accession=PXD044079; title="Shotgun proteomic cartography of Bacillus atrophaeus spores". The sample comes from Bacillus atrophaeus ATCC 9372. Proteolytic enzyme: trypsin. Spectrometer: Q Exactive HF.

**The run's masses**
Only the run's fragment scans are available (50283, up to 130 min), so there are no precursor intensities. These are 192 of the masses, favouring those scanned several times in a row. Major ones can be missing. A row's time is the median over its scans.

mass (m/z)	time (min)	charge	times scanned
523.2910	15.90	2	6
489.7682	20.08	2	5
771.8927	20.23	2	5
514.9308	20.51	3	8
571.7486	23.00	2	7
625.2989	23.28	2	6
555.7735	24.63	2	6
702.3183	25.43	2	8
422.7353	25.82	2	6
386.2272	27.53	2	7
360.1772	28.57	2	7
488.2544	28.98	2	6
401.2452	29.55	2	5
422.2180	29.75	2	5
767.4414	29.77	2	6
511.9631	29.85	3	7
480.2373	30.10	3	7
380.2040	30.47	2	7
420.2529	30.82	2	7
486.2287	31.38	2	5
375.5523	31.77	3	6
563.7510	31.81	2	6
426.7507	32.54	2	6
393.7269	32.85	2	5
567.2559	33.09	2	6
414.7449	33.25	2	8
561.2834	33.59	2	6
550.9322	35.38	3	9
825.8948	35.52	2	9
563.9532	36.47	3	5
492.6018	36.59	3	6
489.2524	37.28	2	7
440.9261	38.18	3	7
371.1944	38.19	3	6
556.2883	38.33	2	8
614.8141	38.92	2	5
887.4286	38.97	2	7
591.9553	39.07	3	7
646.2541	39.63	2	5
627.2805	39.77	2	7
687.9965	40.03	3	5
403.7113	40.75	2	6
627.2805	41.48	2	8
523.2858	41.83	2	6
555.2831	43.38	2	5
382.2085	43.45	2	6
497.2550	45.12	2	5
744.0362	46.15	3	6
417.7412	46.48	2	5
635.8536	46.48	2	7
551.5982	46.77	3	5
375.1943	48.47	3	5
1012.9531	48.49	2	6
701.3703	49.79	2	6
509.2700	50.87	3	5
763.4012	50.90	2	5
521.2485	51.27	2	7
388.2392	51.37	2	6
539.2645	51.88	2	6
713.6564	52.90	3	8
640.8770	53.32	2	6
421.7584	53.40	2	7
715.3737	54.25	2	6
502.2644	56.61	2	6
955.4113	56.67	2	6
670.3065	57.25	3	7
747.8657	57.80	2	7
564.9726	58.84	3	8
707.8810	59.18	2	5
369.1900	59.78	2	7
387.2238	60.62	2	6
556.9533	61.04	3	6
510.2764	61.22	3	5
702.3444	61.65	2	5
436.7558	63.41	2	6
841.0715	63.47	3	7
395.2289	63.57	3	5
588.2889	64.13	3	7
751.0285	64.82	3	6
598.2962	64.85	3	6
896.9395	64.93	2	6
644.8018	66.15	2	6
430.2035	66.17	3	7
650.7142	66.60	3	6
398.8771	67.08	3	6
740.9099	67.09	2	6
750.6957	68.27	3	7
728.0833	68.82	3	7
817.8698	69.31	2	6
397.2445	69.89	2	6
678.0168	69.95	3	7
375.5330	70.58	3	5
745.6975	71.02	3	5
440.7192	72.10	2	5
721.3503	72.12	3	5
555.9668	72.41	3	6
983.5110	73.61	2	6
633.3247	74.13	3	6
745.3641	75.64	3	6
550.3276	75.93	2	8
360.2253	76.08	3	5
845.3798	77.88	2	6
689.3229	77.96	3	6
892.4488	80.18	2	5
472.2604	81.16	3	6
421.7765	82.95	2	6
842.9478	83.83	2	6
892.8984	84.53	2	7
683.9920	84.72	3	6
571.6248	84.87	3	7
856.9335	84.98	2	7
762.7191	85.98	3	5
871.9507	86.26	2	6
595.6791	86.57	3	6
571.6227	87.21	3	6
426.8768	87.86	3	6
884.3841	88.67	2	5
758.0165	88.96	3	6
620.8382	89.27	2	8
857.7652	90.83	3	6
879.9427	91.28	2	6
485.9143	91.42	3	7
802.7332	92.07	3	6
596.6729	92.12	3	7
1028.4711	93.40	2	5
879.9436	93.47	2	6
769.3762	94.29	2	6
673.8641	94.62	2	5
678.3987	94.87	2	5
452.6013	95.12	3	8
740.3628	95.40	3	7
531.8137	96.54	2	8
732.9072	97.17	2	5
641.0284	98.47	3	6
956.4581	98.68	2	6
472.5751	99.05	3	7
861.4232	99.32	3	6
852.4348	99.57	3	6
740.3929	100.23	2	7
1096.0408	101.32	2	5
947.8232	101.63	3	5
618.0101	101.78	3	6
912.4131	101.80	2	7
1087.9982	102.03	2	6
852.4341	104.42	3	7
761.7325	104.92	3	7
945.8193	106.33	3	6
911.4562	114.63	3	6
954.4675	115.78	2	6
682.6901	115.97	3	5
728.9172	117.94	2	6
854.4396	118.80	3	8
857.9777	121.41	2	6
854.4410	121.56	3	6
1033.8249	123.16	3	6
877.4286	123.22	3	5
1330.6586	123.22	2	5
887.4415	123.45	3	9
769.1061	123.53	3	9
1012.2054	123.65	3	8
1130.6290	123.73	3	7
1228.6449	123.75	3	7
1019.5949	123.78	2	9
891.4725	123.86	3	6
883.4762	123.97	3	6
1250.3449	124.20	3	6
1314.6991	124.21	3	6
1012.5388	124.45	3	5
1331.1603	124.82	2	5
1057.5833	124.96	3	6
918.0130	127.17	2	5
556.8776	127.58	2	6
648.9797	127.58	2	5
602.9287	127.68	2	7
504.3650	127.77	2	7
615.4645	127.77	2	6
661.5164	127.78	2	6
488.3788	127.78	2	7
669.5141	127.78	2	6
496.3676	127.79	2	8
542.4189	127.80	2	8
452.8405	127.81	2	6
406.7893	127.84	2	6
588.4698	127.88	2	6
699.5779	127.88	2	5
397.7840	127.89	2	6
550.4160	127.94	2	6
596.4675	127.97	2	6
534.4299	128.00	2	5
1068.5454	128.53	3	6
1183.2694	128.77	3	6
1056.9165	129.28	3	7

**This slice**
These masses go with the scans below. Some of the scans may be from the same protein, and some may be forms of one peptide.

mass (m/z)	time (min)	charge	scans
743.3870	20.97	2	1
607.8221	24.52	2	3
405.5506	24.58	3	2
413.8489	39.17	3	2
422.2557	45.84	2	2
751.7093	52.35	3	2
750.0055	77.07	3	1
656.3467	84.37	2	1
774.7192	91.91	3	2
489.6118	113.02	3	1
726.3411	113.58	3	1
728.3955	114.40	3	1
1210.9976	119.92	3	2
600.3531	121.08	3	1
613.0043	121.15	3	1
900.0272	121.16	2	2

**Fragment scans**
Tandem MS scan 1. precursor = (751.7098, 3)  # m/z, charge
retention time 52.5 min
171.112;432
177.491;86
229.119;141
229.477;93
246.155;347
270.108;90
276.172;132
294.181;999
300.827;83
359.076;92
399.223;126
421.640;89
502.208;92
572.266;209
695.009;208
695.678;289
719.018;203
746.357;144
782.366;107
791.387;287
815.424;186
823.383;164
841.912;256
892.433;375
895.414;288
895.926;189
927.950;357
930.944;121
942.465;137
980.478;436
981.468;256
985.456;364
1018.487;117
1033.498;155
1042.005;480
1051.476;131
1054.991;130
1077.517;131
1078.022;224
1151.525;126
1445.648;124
Shortlist:
  VALDATTHSTAKDRVDYDFK (very high, 99%)
Interpreted peaks: 171.112 [b2], 229.119 [int(LD)], 276.172 [y2-H2O], 294.181 [y2], 399.223 [b4], 572.266 [y4], 695.009 [y18+++], 791.387 [y13++], 841.912 [y14++], 892.433 [y15++], 927.950 [y16++], 942.465 [y7], 980.478 [b18++], 985.456 [y17++], 1033.498 [y18-NH3++], 1042.005 [y18++], 1077.517 [y19++], 1078.022 [y19++ iso1]

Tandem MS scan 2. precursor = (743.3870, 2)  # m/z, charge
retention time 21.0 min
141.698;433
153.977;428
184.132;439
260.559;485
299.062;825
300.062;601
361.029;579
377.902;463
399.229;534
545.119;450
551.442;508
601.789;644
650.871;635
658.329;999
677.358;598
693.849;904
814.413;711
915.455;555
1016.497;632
Compared with scan 1, this peptide measures about 767.35 Da lighter. Recurring here: that scan's b4. Shifted by that mass, divided by the ion's charge: that scan's y17++ to 601.789 (y11++ here), y18++ to 658.329 (y12++ here), y19++ to 693.849 (y13++ here).
Shortlist:
  VALDATTHSTAKDR (very high, 99%)
Interpreted peaks: 399.229 [b4], 601.789 [y11++], 658.329 [y12++], 677.358 [y6], 693.849 [y13++], 814.413 [y7], 915.455 [y8], 1016.497 [y9]

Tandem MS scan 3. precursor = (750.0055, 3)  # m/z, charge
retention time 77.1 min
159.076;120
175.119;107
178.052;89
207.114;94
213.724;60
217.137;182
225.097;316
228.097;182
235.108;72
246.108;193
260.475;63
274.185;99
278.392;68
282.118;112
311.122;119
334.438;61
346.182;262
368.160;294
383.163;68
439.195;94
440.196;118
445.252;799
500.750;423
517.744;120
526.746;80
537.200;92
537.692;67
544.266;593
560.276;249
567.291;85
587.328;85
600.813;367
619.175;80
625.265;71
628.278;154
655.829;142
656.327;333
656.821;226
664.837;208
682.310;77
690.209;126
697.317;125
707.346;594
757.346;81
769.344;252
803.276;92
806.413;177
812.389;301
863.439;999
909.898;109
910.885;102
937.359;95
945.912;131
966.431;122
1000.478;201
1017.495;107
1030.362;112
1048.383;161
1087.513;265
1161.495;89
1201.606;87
Shortlist:
  SASIAHDSC[Trioxidation]QISHGVFDVGNR (high, 90%)
Interpreted peaks: 159.076 [b2], 175.119 [y1], 225.097 [int(SH)], 228.097 [b3-H2O], 246.108 [b3], 282.118 [int(SHG)], 346.182 [y3], 445.252 [y4], 500.750 [y9++], 544.266 [y10++], 560.276 [y5], 567.291 [b6], 600.813 [y11++], 655.829 [y12-H2O++], 656.327 [y12-NH3++], 664.837 [y12++], 682.310 [b7], 697.317 [y19+++], 707.346 [y6], 769.344 [b8], 806.413 [y7], 863.439 [y8], 909.898 [y16++], 1000.478 [y9], 1048.383 [b10], 1087.513 [y10], 1161.495 [b11]

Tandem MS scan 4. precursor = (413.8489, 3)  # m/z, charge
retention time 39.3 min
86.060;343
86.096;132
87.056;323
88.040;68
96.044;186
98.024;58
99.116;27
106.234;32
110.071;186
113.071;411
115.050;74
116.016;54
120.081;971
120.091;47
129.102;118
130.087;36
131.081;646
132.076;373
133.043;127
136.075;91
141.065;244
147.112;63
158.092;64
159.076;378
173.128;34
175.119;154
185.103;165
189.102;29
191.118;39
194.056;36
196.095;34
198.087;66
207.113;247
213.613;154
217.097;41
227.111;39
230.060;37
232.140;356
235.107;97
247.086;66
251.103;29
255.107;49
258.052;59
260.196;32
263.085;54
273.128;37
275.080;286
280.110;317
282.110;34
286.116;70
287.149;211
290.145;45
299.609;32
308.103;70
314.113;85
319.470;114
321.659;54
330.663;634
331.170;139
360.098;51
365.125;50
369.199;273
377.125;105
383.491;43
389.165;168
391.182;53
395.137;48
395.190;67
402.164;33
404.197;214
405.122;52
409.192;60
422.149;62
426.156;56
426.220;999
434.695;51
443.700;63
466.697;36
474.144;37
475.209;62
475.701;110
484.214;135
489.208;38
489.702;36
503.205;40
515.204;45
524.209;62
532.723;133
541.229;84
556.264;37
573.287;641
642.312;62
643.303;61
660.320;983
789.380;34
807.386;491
Shortlist:
  GTNC[Carbamidomethyl]FSFGHGR (very high, 99%)
Interpreted peaks: 87.056 [immonium N], 110.071 [immonium H], 120.081 [immonium F], 131.081 [a2], 133.043 [immonium C(cam)], 141.065 [b2-H2O], 158.092 [y1-NH3], 159.076 [b2], 175.119 [y1], 185.103 [y3++], 207.113 [int(FS-CO)], 213.613 [y4++], 217.097 [int(FS-H2O)], 232.140 [y2], 235.107 [int(FS)], 247.086 [int(NC[Carbamidomethyl]-CO)], 255.107 [b3-H2O], 275.080 [int(NC[Carbamidomethyl])], 280.110 [int(C[Carbamidomethyl]F-CO)], 287.149 [y5++], 308.103 [int(C[Carbamidomethyl]F)], 321.659 [y6-H2O++], 330.663 [y6++], 369.199 [y3], 377.125 [int(C[Carbamidomethyl]FS-H2O)], 395.137 [int(C[Carbamidomethyl]FS)], 395.190 [y7-H2O++], 404.197 [y7++], 409.192 [y4-NH3], 422.149 [int(NC[Carbamidomethyl]F)], 426.220 [y4], 475.209 [y8-H2O++], 475.701 [y8-NH3++], 484.214 [y8++], 524.209 [b10-H2O++], 532.723 [y9-NH3++], 541.229 [y9++], 556.264 [y5-NH3], 573.287 [y5], 642.312 [y6-H2O], 660.320 [y6], 789.380 [y7-H2O], 807.386 [y7]

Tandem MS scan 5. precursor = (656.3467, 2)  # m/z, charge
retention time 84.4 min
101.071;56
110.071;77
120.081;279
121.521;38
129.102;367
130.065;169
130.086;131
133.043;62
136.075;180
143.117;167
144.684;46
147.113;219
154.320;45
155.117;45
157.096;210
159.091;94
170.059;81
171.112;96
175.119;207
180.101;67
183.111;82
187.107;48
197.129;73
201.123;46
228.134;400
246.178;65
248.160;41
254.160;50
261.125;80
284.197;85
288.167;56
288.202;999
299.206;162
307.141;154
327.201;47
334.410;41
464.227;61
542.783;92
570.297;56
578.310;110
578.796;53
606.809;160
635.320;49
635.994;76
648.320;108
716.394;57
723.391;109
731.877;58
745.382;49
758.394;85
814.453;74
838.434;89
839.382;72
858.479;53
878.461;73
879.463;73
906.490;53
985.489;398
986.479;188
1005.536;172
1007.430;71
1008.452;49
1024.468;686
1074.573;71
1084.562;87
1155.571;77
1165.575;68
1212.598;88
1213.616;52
Shortlist:
  VGAVFDRIFC[Carbamidomethyl]K (very high, 99%)
Interpreted peaks: 120.081 [immonium F], 129.102 [a2], 130.086 [y1-NH3], 133.043 [immonium C(cam)], 147.113 [y1], 157.096 [b2], 228.134 [b3], 299.206 [a4], 307.141 [y2], 327.201 [b4], 542.783 [y8++], 578.310 [y9++], 606.809 [y10++], 723.391 [y5], 838.434 [y6], 858.479 [b8], 985.489 [y7], 1005.536 [b9], 1084.562 [y8], 1165.575 [b10], 1212.598 [y10]

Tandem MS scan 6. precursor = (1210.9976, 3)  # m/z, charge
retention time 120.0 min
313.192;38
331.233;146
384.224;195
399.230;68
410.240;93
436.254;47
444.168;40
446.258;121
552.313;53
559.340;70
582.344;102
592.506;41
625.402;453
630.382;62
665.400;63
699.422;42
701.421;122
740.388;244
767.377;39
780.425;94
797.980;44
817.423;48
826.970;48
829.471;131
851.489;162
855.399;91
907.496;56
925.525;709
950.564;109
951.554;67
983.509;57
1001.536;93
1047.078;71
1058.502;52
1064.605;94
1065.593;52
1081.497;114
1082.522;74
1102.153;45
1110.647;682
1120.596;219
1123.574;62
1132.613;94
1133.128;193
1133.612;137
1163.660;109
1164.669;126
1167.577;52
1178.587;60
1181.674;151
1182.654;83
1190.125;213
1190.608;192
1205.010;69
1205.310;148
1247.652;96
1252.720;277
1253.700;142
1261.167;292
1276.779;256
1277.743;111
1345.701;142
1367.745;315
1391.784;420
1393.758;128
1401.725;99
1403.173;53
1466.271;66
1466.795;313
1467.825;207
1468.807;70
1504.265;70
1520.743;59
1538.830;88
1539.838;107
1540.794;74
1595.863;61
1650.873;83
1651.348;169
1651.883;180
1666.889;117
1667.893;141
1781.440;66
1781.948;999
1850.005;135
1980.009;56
Shortlist:
  RLELLPEVNVLDFGADPTGKVDAAPAIQAALDLAK (very high, 99%)
Interpreted peaks: 331.233 [y3], 384.224 [int(PTGK)], 399.230 [b3], 410.240 [int(PAIQ)], 446.258 [y4], 552.313 [int(PAIQAA)], 559.340 [y5], 582.344 [b10++], 625.402 [b5], 630.382 [y6], 701.421 [y7], 829.471 [y8], 851.489 [b7], 925.525 [y19++], 950.564 [b8], 1047.078 [y22++], 1064.605 [b9], 1110.647 [y11], 1120.596 [y23++], 1132.613 [b21++], 1163.660 [b10], 1164.669 [y12-NH3], 1181.674 [y12], 1190.125 [b22++], 1205.010 [precursor-H2O+++], 1205.310 [precursor-NH3+++], 1252.720 [y13], 1261.167 [b24++], 1276.779 [b11], 1367.745 [y14], 1391.784 [b12], 1466.795 [y15], 1538.830 [b13], 1539.838 [b13 iso1], 1595.863 [b14], 1650.873 [b32++], 1666.889 [b15], 1667.893 [b15 iso1], 1781.948 [b16], 1850.005 [y19], 1980.009 [b18]

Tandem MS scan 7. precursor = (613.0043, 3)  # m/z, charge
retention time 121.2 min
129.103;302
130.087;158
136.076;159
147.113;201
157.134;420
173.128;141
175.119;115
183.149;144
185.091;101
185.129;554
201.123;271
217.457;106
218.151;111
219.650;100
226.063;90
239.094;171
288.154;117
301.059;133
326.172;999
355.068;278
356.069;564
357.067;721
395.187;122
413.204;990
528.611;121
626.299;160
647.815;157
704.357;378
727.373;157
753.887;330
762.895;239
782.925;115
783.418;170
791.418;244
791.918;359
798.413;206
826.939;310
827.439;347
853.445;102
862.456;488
Shortlist:
  LAAPLIFWENTLVIAK plus a calcium ion in place of two protons (+37.947 Da), site not determined (low, 40%)
  something unlisted (low, 60%)
Interpreted peaks: 129.103 [y1-H2O], 130.087 [y1-NH3], 147.113 [y1], 157.134 [a2], 185.129 [b2], 201.123 [y2-NH3], 218.151 [y2], 791.418 [y13++], 791.918 [y13++ iso1], 826.939 [y14++], 827.439 [y14++ iso1], 853.445 [y15-H2O++], 862.456 [y15++]

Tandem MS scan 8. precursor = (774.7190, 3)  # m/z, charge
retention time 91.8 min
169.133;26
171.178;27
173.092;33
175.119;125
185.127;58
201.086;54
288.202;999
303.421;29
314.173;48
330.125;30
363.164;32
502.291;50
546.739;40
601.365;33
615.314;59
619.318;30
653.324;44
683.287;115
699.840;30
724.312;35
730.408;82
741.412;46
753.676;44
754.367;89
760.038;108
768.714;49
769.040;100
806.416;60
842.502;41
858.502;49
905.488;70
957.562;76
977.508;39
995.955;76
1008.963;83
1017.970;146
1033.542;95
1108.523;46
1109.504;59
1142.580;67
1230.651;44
Shortlist:
  FTNLLVNHDGTDVKEVVDLR with a calcium ion in place of two protons (+37.947 Da); the site is not settled (low, 40%)
  something unlisted (low, 60%)
Interpreted peaks: 175.119 [y1], 288.202 [y2], 363.164 [b3], 502.291 [y4], 546.739 [b9++], 601.365 [y5], 683.287 [b12++], 724.312 [b13-NH3++], 730.408 [y6], 768.714 [precursor-H2O+++], 769.040 [precursor-NH3+++], 858.502 [y7], 957.562 [y8], 1008.963 [b18-H2O++], 1017.970 [b18++], 1230.651 [y11]

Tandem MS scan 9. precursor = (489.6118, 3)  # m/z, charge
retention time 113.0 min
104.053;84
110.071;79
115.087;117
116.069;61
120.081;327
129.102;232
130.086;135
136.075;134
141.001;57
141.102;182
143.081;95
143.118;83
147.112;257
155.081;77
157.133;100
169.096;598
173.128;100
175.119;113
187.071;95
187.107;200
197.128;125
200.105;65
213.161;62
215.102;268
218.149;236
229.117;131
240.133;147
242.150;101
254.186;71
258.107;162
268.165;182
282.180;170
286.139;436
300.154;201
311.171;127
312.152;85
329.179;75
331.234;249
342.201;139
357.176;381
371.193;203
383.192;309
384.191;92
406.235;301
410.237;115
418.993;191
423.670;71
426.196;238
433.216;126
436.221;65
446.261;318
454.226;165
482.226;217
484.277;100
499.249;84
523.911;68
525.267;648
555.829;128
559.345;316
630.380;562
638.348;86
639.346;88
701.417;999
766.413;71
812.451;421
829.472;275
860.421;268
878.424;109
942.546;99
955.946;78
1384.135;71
Relative to scan 6, this peptide measures about 2164.16 Da lighter. Recurring here: scan 6's y3, y4, y5, y6, y7 and y8.
Shortlist:
  VDAAPAIQAALDLAK (very high, 99%)
Interpreted peaks: 115.087 [int(AA-CO)], 129.102 [y1-H2O], 130.086 [y1-NH3], 141.102 [int(AP-CO)], 143.081 [int(AA)], 147.112 [y1], 169.096 [int(AP)], 187.071 [int(DA)], 187.107 [a2], 215.102 [b2], 218.149 [y2], 229.117 [int(LD)], 240.133 [int(AAP)], 242.150 [int(IQ)], 258.107 [int(DAA)], 282.180 [int(PAI)], 286.139 [b3], 300.154 [int(ALD)], 311.171 [int(AAPA)], 329.179 [a4], 331.234 [y3], 342.201 [int(LDL)], 357.176 [b4], 371.193 [int(AALD)], 406.235 [y8-H2O++], 410.237 [int(PAIQ)], 436.221 [b5-H2O], 446.261 [y4], 454.226 [b5], 525.267 [b6], 555.829 [y11++], 559.345 [y5], 630.380 [y6], 638.348 [b7], 701.417 [y7], 766.413 [b8], 812.451 [y8-NH3], 829.472 [y8], 942.546 [y9]

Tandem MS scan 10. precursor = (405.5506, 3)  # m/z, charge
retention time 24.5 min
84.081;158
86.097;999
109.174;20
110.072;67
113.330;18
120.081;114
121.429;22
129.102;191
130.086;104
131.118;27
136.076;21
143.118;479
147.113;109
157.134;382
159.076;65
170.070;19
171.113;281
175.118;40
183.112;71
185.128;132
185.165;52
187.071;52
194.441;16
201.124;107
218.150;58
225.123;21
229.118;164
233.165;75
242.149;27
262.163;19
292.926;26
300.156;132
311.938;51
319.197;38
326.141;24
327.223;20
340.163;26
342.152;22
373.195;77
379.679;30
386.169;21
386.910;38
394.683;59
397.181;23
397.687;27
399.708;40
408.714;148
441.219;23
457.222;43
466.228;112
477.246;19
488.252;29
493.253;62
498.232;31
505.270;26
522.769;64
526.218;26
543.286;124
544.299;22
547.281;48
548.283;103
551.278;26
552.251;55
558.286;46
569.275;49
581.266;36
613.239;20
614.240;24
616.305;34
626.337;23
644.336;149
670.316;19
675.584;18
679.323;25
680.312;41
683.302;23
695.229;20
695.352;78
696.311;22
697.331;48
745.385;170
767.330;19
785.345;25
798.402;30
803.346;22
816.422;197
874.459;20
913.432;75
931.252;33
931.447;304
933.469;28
Relative to scan 2, this peptide measures about 271.13 Da lighter. Shifted by that mass, divided by the ion's charge: scan 2's y7 to 543.286 (y5 here), y8 to 644.336 (y6 here), y9 to 745.385 (y7 here), y11++ to 466.228 (y9++ here), y12++ to 522.769 (y10++ here).
Shortlist:
  VALDATTHSTAK (very high, 99%)
Interpreted peaks: 84.081 [immonium K-NH3], 86.097 [immonium L/I], 110.072 [immonium H], 129.102 [y1-H2O], 130.086 [y1-NH3], 143.118 [a2], 147.113 [y1], 157.134 [int(AL-CO)], 159.076 [int(DA-CO)], 171.113 [b2], 185.128 [int(AL)], 187.071 [int(DA)], 201.124 [y2-NH3], 218.150 [y2], 229.118 [int(LD)], 300.156 [int(ALD)], 319.197 [y3], 340.163 [int(TTH)], 373.195 [y7++], 397.181 [int(HSTA)], 399.708 [y8-H2O++], 408.714 [y8++], 457.222 [y9-H2O++], 466.228 [y9++], 522.769 [y10++], 543.286 [y5], 558.286 [y11++], 644.336 [y6], 745.385 [y7], 798.402 [y8-H2O], 816.422 [y8], 913.432 [y9-H2O], 931.447 [y9]

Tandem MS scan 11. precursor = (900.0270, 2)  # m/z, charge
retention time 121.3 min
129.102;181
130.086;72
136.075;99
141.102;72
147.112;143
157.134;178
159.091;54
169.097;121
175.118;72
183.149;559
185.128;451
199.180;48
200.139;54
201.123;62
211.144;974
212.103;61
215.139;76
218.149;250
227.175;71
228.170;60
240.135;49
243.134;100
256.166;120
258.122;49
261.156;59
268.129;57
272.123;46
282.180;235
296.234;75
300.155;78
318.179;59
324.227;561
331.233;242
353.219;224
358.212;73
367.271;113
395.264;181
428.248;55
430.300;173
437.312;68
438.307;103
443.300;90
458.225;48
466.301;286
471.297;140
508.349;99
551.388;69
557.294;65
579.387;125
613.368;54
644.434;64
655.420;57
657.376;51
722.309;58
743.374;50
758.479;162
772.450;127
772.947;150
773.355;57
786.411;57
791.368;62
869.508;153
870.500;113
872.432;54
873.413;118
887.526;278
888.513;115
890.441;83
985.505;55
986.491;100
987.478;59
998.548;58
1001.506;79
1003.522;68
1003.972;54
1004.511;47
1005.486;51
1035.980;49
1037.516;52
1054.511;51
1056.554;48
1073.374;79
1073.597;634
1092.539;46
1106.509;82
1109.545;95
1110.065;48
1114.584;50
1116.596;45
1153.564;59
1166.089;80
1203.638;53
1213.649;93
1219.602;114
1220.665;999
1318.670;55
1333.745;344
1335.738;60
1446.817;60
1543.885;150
Shortlist:
  LAAPLIFWENTLVIAK (very high, 99%)
Interpreted peaks: 129.102 [y1-H2O], 130.086 [y1-NH3], 141.102 [int(AP-CO)], 147.112 [y1], 157.134 [a2], 159.091 [immonium W], 169.097 [int(AP)], 183.149 [int(PL-CO)], 185.128 [b2], 199.180 [int(LI-CO)], 200.139 [y2-H2O], 201.123 [y2-NH3], 211.144 [int(PL)], 215.139 [int(TL)], 218.149 [y2], 227.175 [int(LI)], 228.170 [a3], 240.135 [int(AAP)], 256.166 [b3], 282.180 [int(APL)], 324.227 [int(PLI)], 331.233 [y3], 353.219 [b4], 395.264 [int(APLI)], 428.248 [int(NTLV)], 430.300 [y4], 438.307 [a5], 458.225 [int(ENTL)], 466.301 [b5], 471.297 [int(PLIF)], 551.388 [a6], 579.387 [b6], 644.434 [y6], 657.376 [int(PLIFW)], 758.479 [y7], 772.450 [y13++], 772.947 [y13++ iso1], 869.508 [y8-H2O], 870.500 [y8-NH3], 887.526 [y8], 1073.597 [y9], 1203.638 [y10-NH3], 1220.665 [y10], 1333.745 [y11], 1446.817 [y12], 1543.885 [y13]

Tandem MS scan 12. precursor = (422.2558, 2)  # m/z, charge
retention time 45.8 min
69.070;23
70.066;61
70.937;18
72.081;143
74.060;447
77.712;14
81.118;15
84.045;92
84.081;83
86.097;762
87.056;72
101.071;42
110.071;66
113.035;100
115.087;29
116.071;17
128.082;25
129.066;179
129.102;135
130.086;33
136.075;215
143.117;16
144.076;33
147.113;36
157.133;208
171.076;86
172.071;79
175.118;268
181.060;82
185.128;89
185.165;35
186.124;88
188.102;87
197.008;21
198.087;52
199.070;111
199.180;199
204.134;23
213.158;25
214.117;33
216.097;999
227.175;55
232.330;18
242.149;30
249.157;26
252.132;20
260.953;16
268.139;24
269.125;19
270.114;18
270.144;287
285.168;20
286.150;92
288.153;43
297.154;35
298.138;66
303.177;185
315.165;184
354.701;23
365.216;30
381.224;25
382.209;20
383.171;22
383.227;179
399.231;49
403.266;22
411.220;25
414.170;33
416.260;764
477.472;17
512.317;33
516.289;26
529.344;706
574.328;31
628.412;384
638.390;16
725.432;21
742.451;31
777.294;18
Shortlist:
  TNVLLQR (very high, 99%)
Interpreted peaks: 72.081 [immonium V], 74.060 [a1], 84.045 [immonium Q-NH3], 86.097 [immonium L/I], 87.056 [immonium N], 101.071 [immonium Q], 175.118 [y1], 185.165 [int(VL-CO)], 186.124 [int(NV-CO)], 188.102 [a2], 198.087 [b2-H2O], 199.070 [b2-NH3], 199.180 [int(LL-CO)], 213.158 [int(VL)], 214.117 [int(NV)], 216.097 [b2], 227.175 [int(LL)], 242.149 [int(LQ)], 285.168 [y2-H2O], 286.150 [y2-NH3], 297.154 [b3-H2O], 298.138 [b3-NH3], 303.177 [y2], 315.165 [b3], 399.231 [y3-NH3], 411.220 [b4-NH3], 416.260 [y3], 512.317 [y4-NH3], 529.344 [y4], 628.412 [y5], 725.432 [y6-NH3], 742.451 [y6]

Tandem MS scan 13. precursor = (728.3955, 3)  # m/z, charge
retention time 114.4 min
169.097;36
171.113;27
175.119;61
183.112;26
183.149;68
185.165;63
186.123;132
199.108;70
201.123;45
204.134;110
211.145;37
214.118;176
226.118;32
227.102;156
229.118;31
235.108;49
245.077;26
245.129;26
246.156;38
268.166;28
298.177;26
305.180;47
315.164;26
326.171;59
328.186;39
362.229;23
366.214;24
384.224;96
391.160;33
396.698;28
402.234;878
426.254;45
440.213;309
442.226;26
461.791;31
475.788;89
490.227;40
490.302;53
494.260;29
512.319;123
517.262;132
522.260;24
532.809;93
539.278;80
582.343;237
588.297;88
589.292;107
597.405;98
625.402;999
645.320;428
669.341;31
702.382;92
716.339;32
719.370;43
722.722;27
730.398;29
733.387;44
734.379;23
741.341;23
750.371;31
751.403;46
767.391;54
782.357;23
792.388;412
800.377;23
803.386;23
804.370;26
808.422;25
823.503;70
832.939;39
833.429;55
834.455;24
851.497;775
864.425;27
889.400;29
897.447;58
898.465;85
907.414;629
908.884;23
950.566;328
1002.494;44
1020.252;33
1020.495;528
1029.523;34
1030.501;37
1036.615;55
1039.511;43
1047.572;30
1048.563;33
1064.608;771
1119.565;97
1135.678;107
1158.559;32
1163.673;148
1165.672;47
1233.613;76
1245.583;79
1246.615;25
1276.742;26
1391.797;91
Compared with scan 6, the neutral mass is about 1447.81 Da lighter. The peaks in common include that scan's b5, b7, b8, b9, b10, b10++ and b12. Shifted by that mass, divided by the ion's charge: that scan's y23++ to 396.698 (y8++ here).
Shortlist:
  RLELLPEVNVLDFGADPTGK (very high, 99%)
Interpreted peaks: 171.113 [int(PT-CO)], 183.149 [int(LP-CO)], 186.123 [y2-H2O], 199.108 [int(PT)], 201.123 [int(EV-CO)], 204.134 [y2], 211.145 [int(LP)], 214.118 [int(VN)], 227.102 [int(PE)], 229.118 [int(EV)], 305.180 [y3], 326.171 [int(PEV)], 328.186 [int(VLD)], 384.224 [y4-H2O], 391.160 [int(DFGA)], 396.698 [y8++], 402.234 [y4], 426.254 [b7++], 440.213 [int(PEVN)], 442.226 [int(EVNV)], 475.788 [b8++], 512.319 [b4], 517.262 [y5], 532.809 [b9++], 539.278 [int(PEVNV)], 582.343 [b10++], 588.297 [y6], 597.405 [a5], 625.402 [b5], 645.320 [y7], 722.722 [precursor-NH3+++], 792.388 [y8], 823.503 [a7], 851.497 [b7], 889.400 [y9-H2O], 907.414 [y9], 950.566 [b8], 1002.494 [y10-H2O], 1020.495 [y10], 1036.615 [a9], 1047.572 [b9-NH3], 1064.608 [b9], 1119.565 [y11], 1135.678 [a10], 1163.673 [b10], 1233.613 [y12], 1391.797 [b12]

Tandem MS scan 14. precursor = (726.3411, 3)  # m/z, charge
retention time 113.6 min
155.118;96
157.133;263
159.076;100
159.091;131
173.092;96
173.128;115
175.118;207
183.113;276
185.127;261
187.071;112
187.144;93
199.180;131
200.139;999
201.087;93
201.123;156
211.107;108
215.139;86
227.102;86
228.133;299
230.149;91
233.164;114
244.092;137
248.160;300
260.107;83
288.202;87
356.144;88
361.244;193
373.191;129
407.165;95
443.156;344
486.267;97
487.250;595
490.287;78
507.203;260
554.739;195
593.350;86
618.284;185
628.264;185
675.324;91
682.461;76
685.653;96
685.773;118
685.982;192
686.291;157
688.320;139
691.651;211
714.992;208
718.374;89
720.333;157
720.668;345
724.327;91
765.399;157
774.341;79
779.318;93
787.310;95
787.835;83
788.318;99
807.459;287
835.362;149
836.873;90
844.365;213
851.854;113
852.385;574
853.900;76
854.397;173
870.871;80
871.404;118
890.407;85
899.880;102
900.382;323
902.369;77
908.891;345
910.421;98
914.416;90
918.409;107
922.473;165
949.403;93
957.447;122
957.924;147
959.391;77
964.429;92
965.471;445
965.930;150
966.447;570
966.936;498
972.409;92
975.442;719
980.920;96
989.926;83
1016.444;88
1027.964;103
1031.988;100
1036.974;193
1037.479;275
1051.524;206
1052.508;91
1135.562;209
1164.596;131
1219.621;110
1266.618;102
Shortlist:
  NLNENFDKIEDGFLELTK and a calcium ion in place of two protons (+37.947 Da), position not fixed by the fragments (high, 90%)
Interpreted peaks: 187.144 [int(LT-CO)], 200.139 [a2], 211.107 [b2-NH3], 215.139 [int(LT)], 228.133 [b2], 230.149 [y2-H2O], 244.092 [int(NE)], 248.160 [y2], 361.244 [y3], 490.287 [y4], 507.203 [b8++], 554.739 [b9-H2O++], 628.264 [b10++], 685.773 [b11++], 688.320 [y17+++], 720.333 [precursor-H2O+++], 720.668 [precursor-NH3+++], 779.318 [b13-NH3++], 787.835 [b13++], 807.459 [y7], 835.362 [b14-H2O++], 844.365 [b14++], 853.900 [y14++], 899.880 [b15-H2O++], 900.382 [b15-NH3++], 908.891 [b15++], 918.409 [y15++], 922.473 [y8], 966.447 [y16-H2O++], 966.936 [y16-NH3++], 975.442 [y16++], 1031.988 [y17++], 1051.524 [y9], 1164.596 [y10]

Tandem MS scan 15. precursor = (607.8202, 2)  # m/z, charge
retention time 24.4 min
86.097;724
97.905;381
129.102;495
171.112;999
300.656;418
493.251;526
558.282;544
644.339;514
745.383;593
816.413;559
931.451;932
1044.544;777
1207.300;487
The same neutral mass as scan 10, in a different charge state and at about the same time. Shared peaks include scan 10's b2, y6, y7, y8, y9 and y11++.
Shortlist:
  VALDATTHSTAK (very high, 99%)
Interpreted peaks: 86.097 [immonium L/I], 129.102 [y1-H2O], 171.112 [b2], 558.282 [y11++], 644.339 [y6], 745.383 [y7], 816.413 [y8], 931.451 [y9], 1044.544 [y10]

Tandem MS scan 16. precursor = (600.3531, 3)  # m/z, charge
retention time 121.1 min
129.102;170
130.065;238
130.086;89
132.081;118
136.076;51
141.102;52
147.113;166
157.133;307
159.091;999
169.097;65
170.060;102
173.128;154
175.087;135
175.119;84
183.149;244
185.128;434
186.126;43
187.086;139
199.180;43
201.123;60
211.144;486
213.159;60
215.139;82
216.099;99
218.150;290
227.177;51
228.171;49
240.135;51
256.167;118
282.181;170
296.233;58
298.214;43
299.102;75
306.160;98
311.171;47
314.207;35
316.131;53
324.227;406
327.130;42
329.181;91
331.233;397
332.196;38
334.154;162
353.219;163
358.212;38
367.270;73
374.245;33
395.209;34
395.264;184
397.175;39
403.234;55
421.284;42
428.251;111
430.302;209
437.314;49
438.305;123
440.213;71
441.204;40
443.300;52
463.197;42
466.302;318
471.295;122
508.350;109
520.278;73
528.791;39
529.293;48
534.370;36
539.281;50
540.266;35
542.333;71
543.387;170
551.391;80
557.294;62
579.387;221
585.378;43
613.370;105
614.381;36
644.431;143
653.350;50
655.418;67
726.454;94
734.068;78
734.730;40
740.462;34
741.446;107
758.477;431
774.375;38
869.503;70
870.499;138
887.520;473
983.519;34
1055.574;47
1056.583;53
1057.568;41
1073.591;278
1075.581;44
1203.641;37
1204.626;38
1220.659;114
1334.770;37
Same neutral mass as scan 11, in a different charge state and at about the same time. Shared peaks include scan 11's y2, y3, y4, y6, y7, y8, y9 and y10.
Shortlist:
  LAAPLIFWENTLVIAK (very high, 99%)
Interpreted peaks: 129.102 [y1-H2O], 130.086 [y1-NH3], 141.102 [int(AP-CO)], 147.113 [y1], 157.133 [a2], 159.091 [immonium W], 169.097 [int(AP)], 183.149 [int(PL-CO)], 185.128 [b2], 199.180 [int(LI-CO)], 201.123 [y2-NH3], 211.144 [int(PL)], 213.159 [int(LV)], 215.139 [int(TL)], 216.099 [int(NT)], 218.150 [y2], 227.177 [int(LI)], 228.171 [a3], 240.135 [int(AAP)], 256.167 [b3], 282.181 [int(APL)], 306.160 [int(FW-CO)], 311.171 [int(NTL-H2O)], 314.207 [y3-NH3], 316.131 [int(WE)], 324.227 [int(PLI)], 329.181 [int(NTL)], 331.233 [y3], 334.154 [int(FW)], 353.219 [b4], 374.245 [int(LIF)], 395.264 [int(APLI)], 428.251 [int(NTLV)], 430.302 [y4], 438.305 [a5], 463.197 [int(FWE)], 466.302 [b5], 471.295 [int(PLIF)], 528.791 [y9-NH3++], 529.293 [y9-NH3++ iso1], 543.387 [y5], 551.391 [a6], 579.387 [b6], 644.431 [y6], 726.454 [b7], 740.462 [y7-H2O], 741.446 [y7-NH3], 758.477 [y7], 869.503 [y8-H2O], 870.499 [y8-NH3], 887.520 [y8], 1073.591 [y9], 1203.641 [y10-NH3], 1220.659 [y10]

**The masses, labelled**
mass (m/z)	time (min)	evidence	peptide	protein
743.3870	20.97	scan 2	VALDATTHSTAKDR	Uncharacterized protein (A0ABM5LV06)
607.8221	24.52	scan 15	VALDATTHSTAK	Uncharacterized protein (A0ABM5LV06)
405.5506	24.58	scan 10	VALDATTHSTAK	Uncharacterized protein (A0ABM5LV06)
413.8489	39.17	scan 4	GTNC[Carbamidomethyl]FSFGHGR	Uncharacterized protein (A0ABM5LV06)
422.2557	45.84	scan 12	TNVLLQR	Uncharacterized protein (A0ABM5LV06)
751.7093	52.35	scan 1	VALDATTHSTAKDRVDYDFK	Uncharacterized protein (A0ABM5LV06)
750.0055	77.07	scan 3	SASIAHDSC[Trioxidation]QISHGVFDVGNR	Uncharacterized protein (A0ABM5LV06)
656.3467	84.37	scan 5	VGAVFDRIFC[Carbamidomethyl]K	Uncharacterized protein (A0ABM5LV06)
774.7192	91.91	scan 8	FTNLLVNHDGTDVKEVVDLR plus a calcium ion in place of two protons (+37.947 Da), site not determined (only a guess)	Uncharacterized protein (A0ABM5LV06), if the peptide is right
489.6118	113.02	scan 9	VDAAPAIQAALDLAK	Uncharacterized protein (A0ABM5LV06)
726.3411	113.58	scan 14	NLNENFDKIEDGFLELTK with a calcium ion in place of two protons (+37.947 Da) (unlocalised)	Uncharacterized protein (A0ABM5LV06)
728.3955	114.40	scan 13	RLELLPEVNVLDFGADPTGK	Uncharacterized protein (A0ABM5LV06)
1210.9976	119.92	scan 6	RLELLPEVNVLDFGADPTGKVDAAPAIQAALDLAK	Uncharacterized protein (A0ABM5LV06)
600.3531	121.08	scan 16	LAAPLIFWENTLVIAK	Uncharacterized protein (A0ABM5LV06)
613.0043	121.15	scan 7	LAAPLIFWENTLVIAK and a calcium ion in place of two protons (+37.947 Da), position not fixed by the fragments (only a guess)	Uncharacterized protein (A0ABM5LV06), if the peptide is right
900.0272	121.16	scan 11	LAAPLIFWENTLVIAK	Uncharacterized protein (A0ABM5LV06)

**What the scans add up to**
- Scans 1, 2, 3, 4, 5, 6, 9, 10, 11, 12, 13, 14, 15 and 16: 12 peptides of Uncharacterized protein (BATR1942_03655, A0ABM5LV06). These scans cover residues 2-37, 44-64, 92-111, 116-150, 167-182 and 230-240 of its 636 residues. Scans 7 and 8 may belong here too.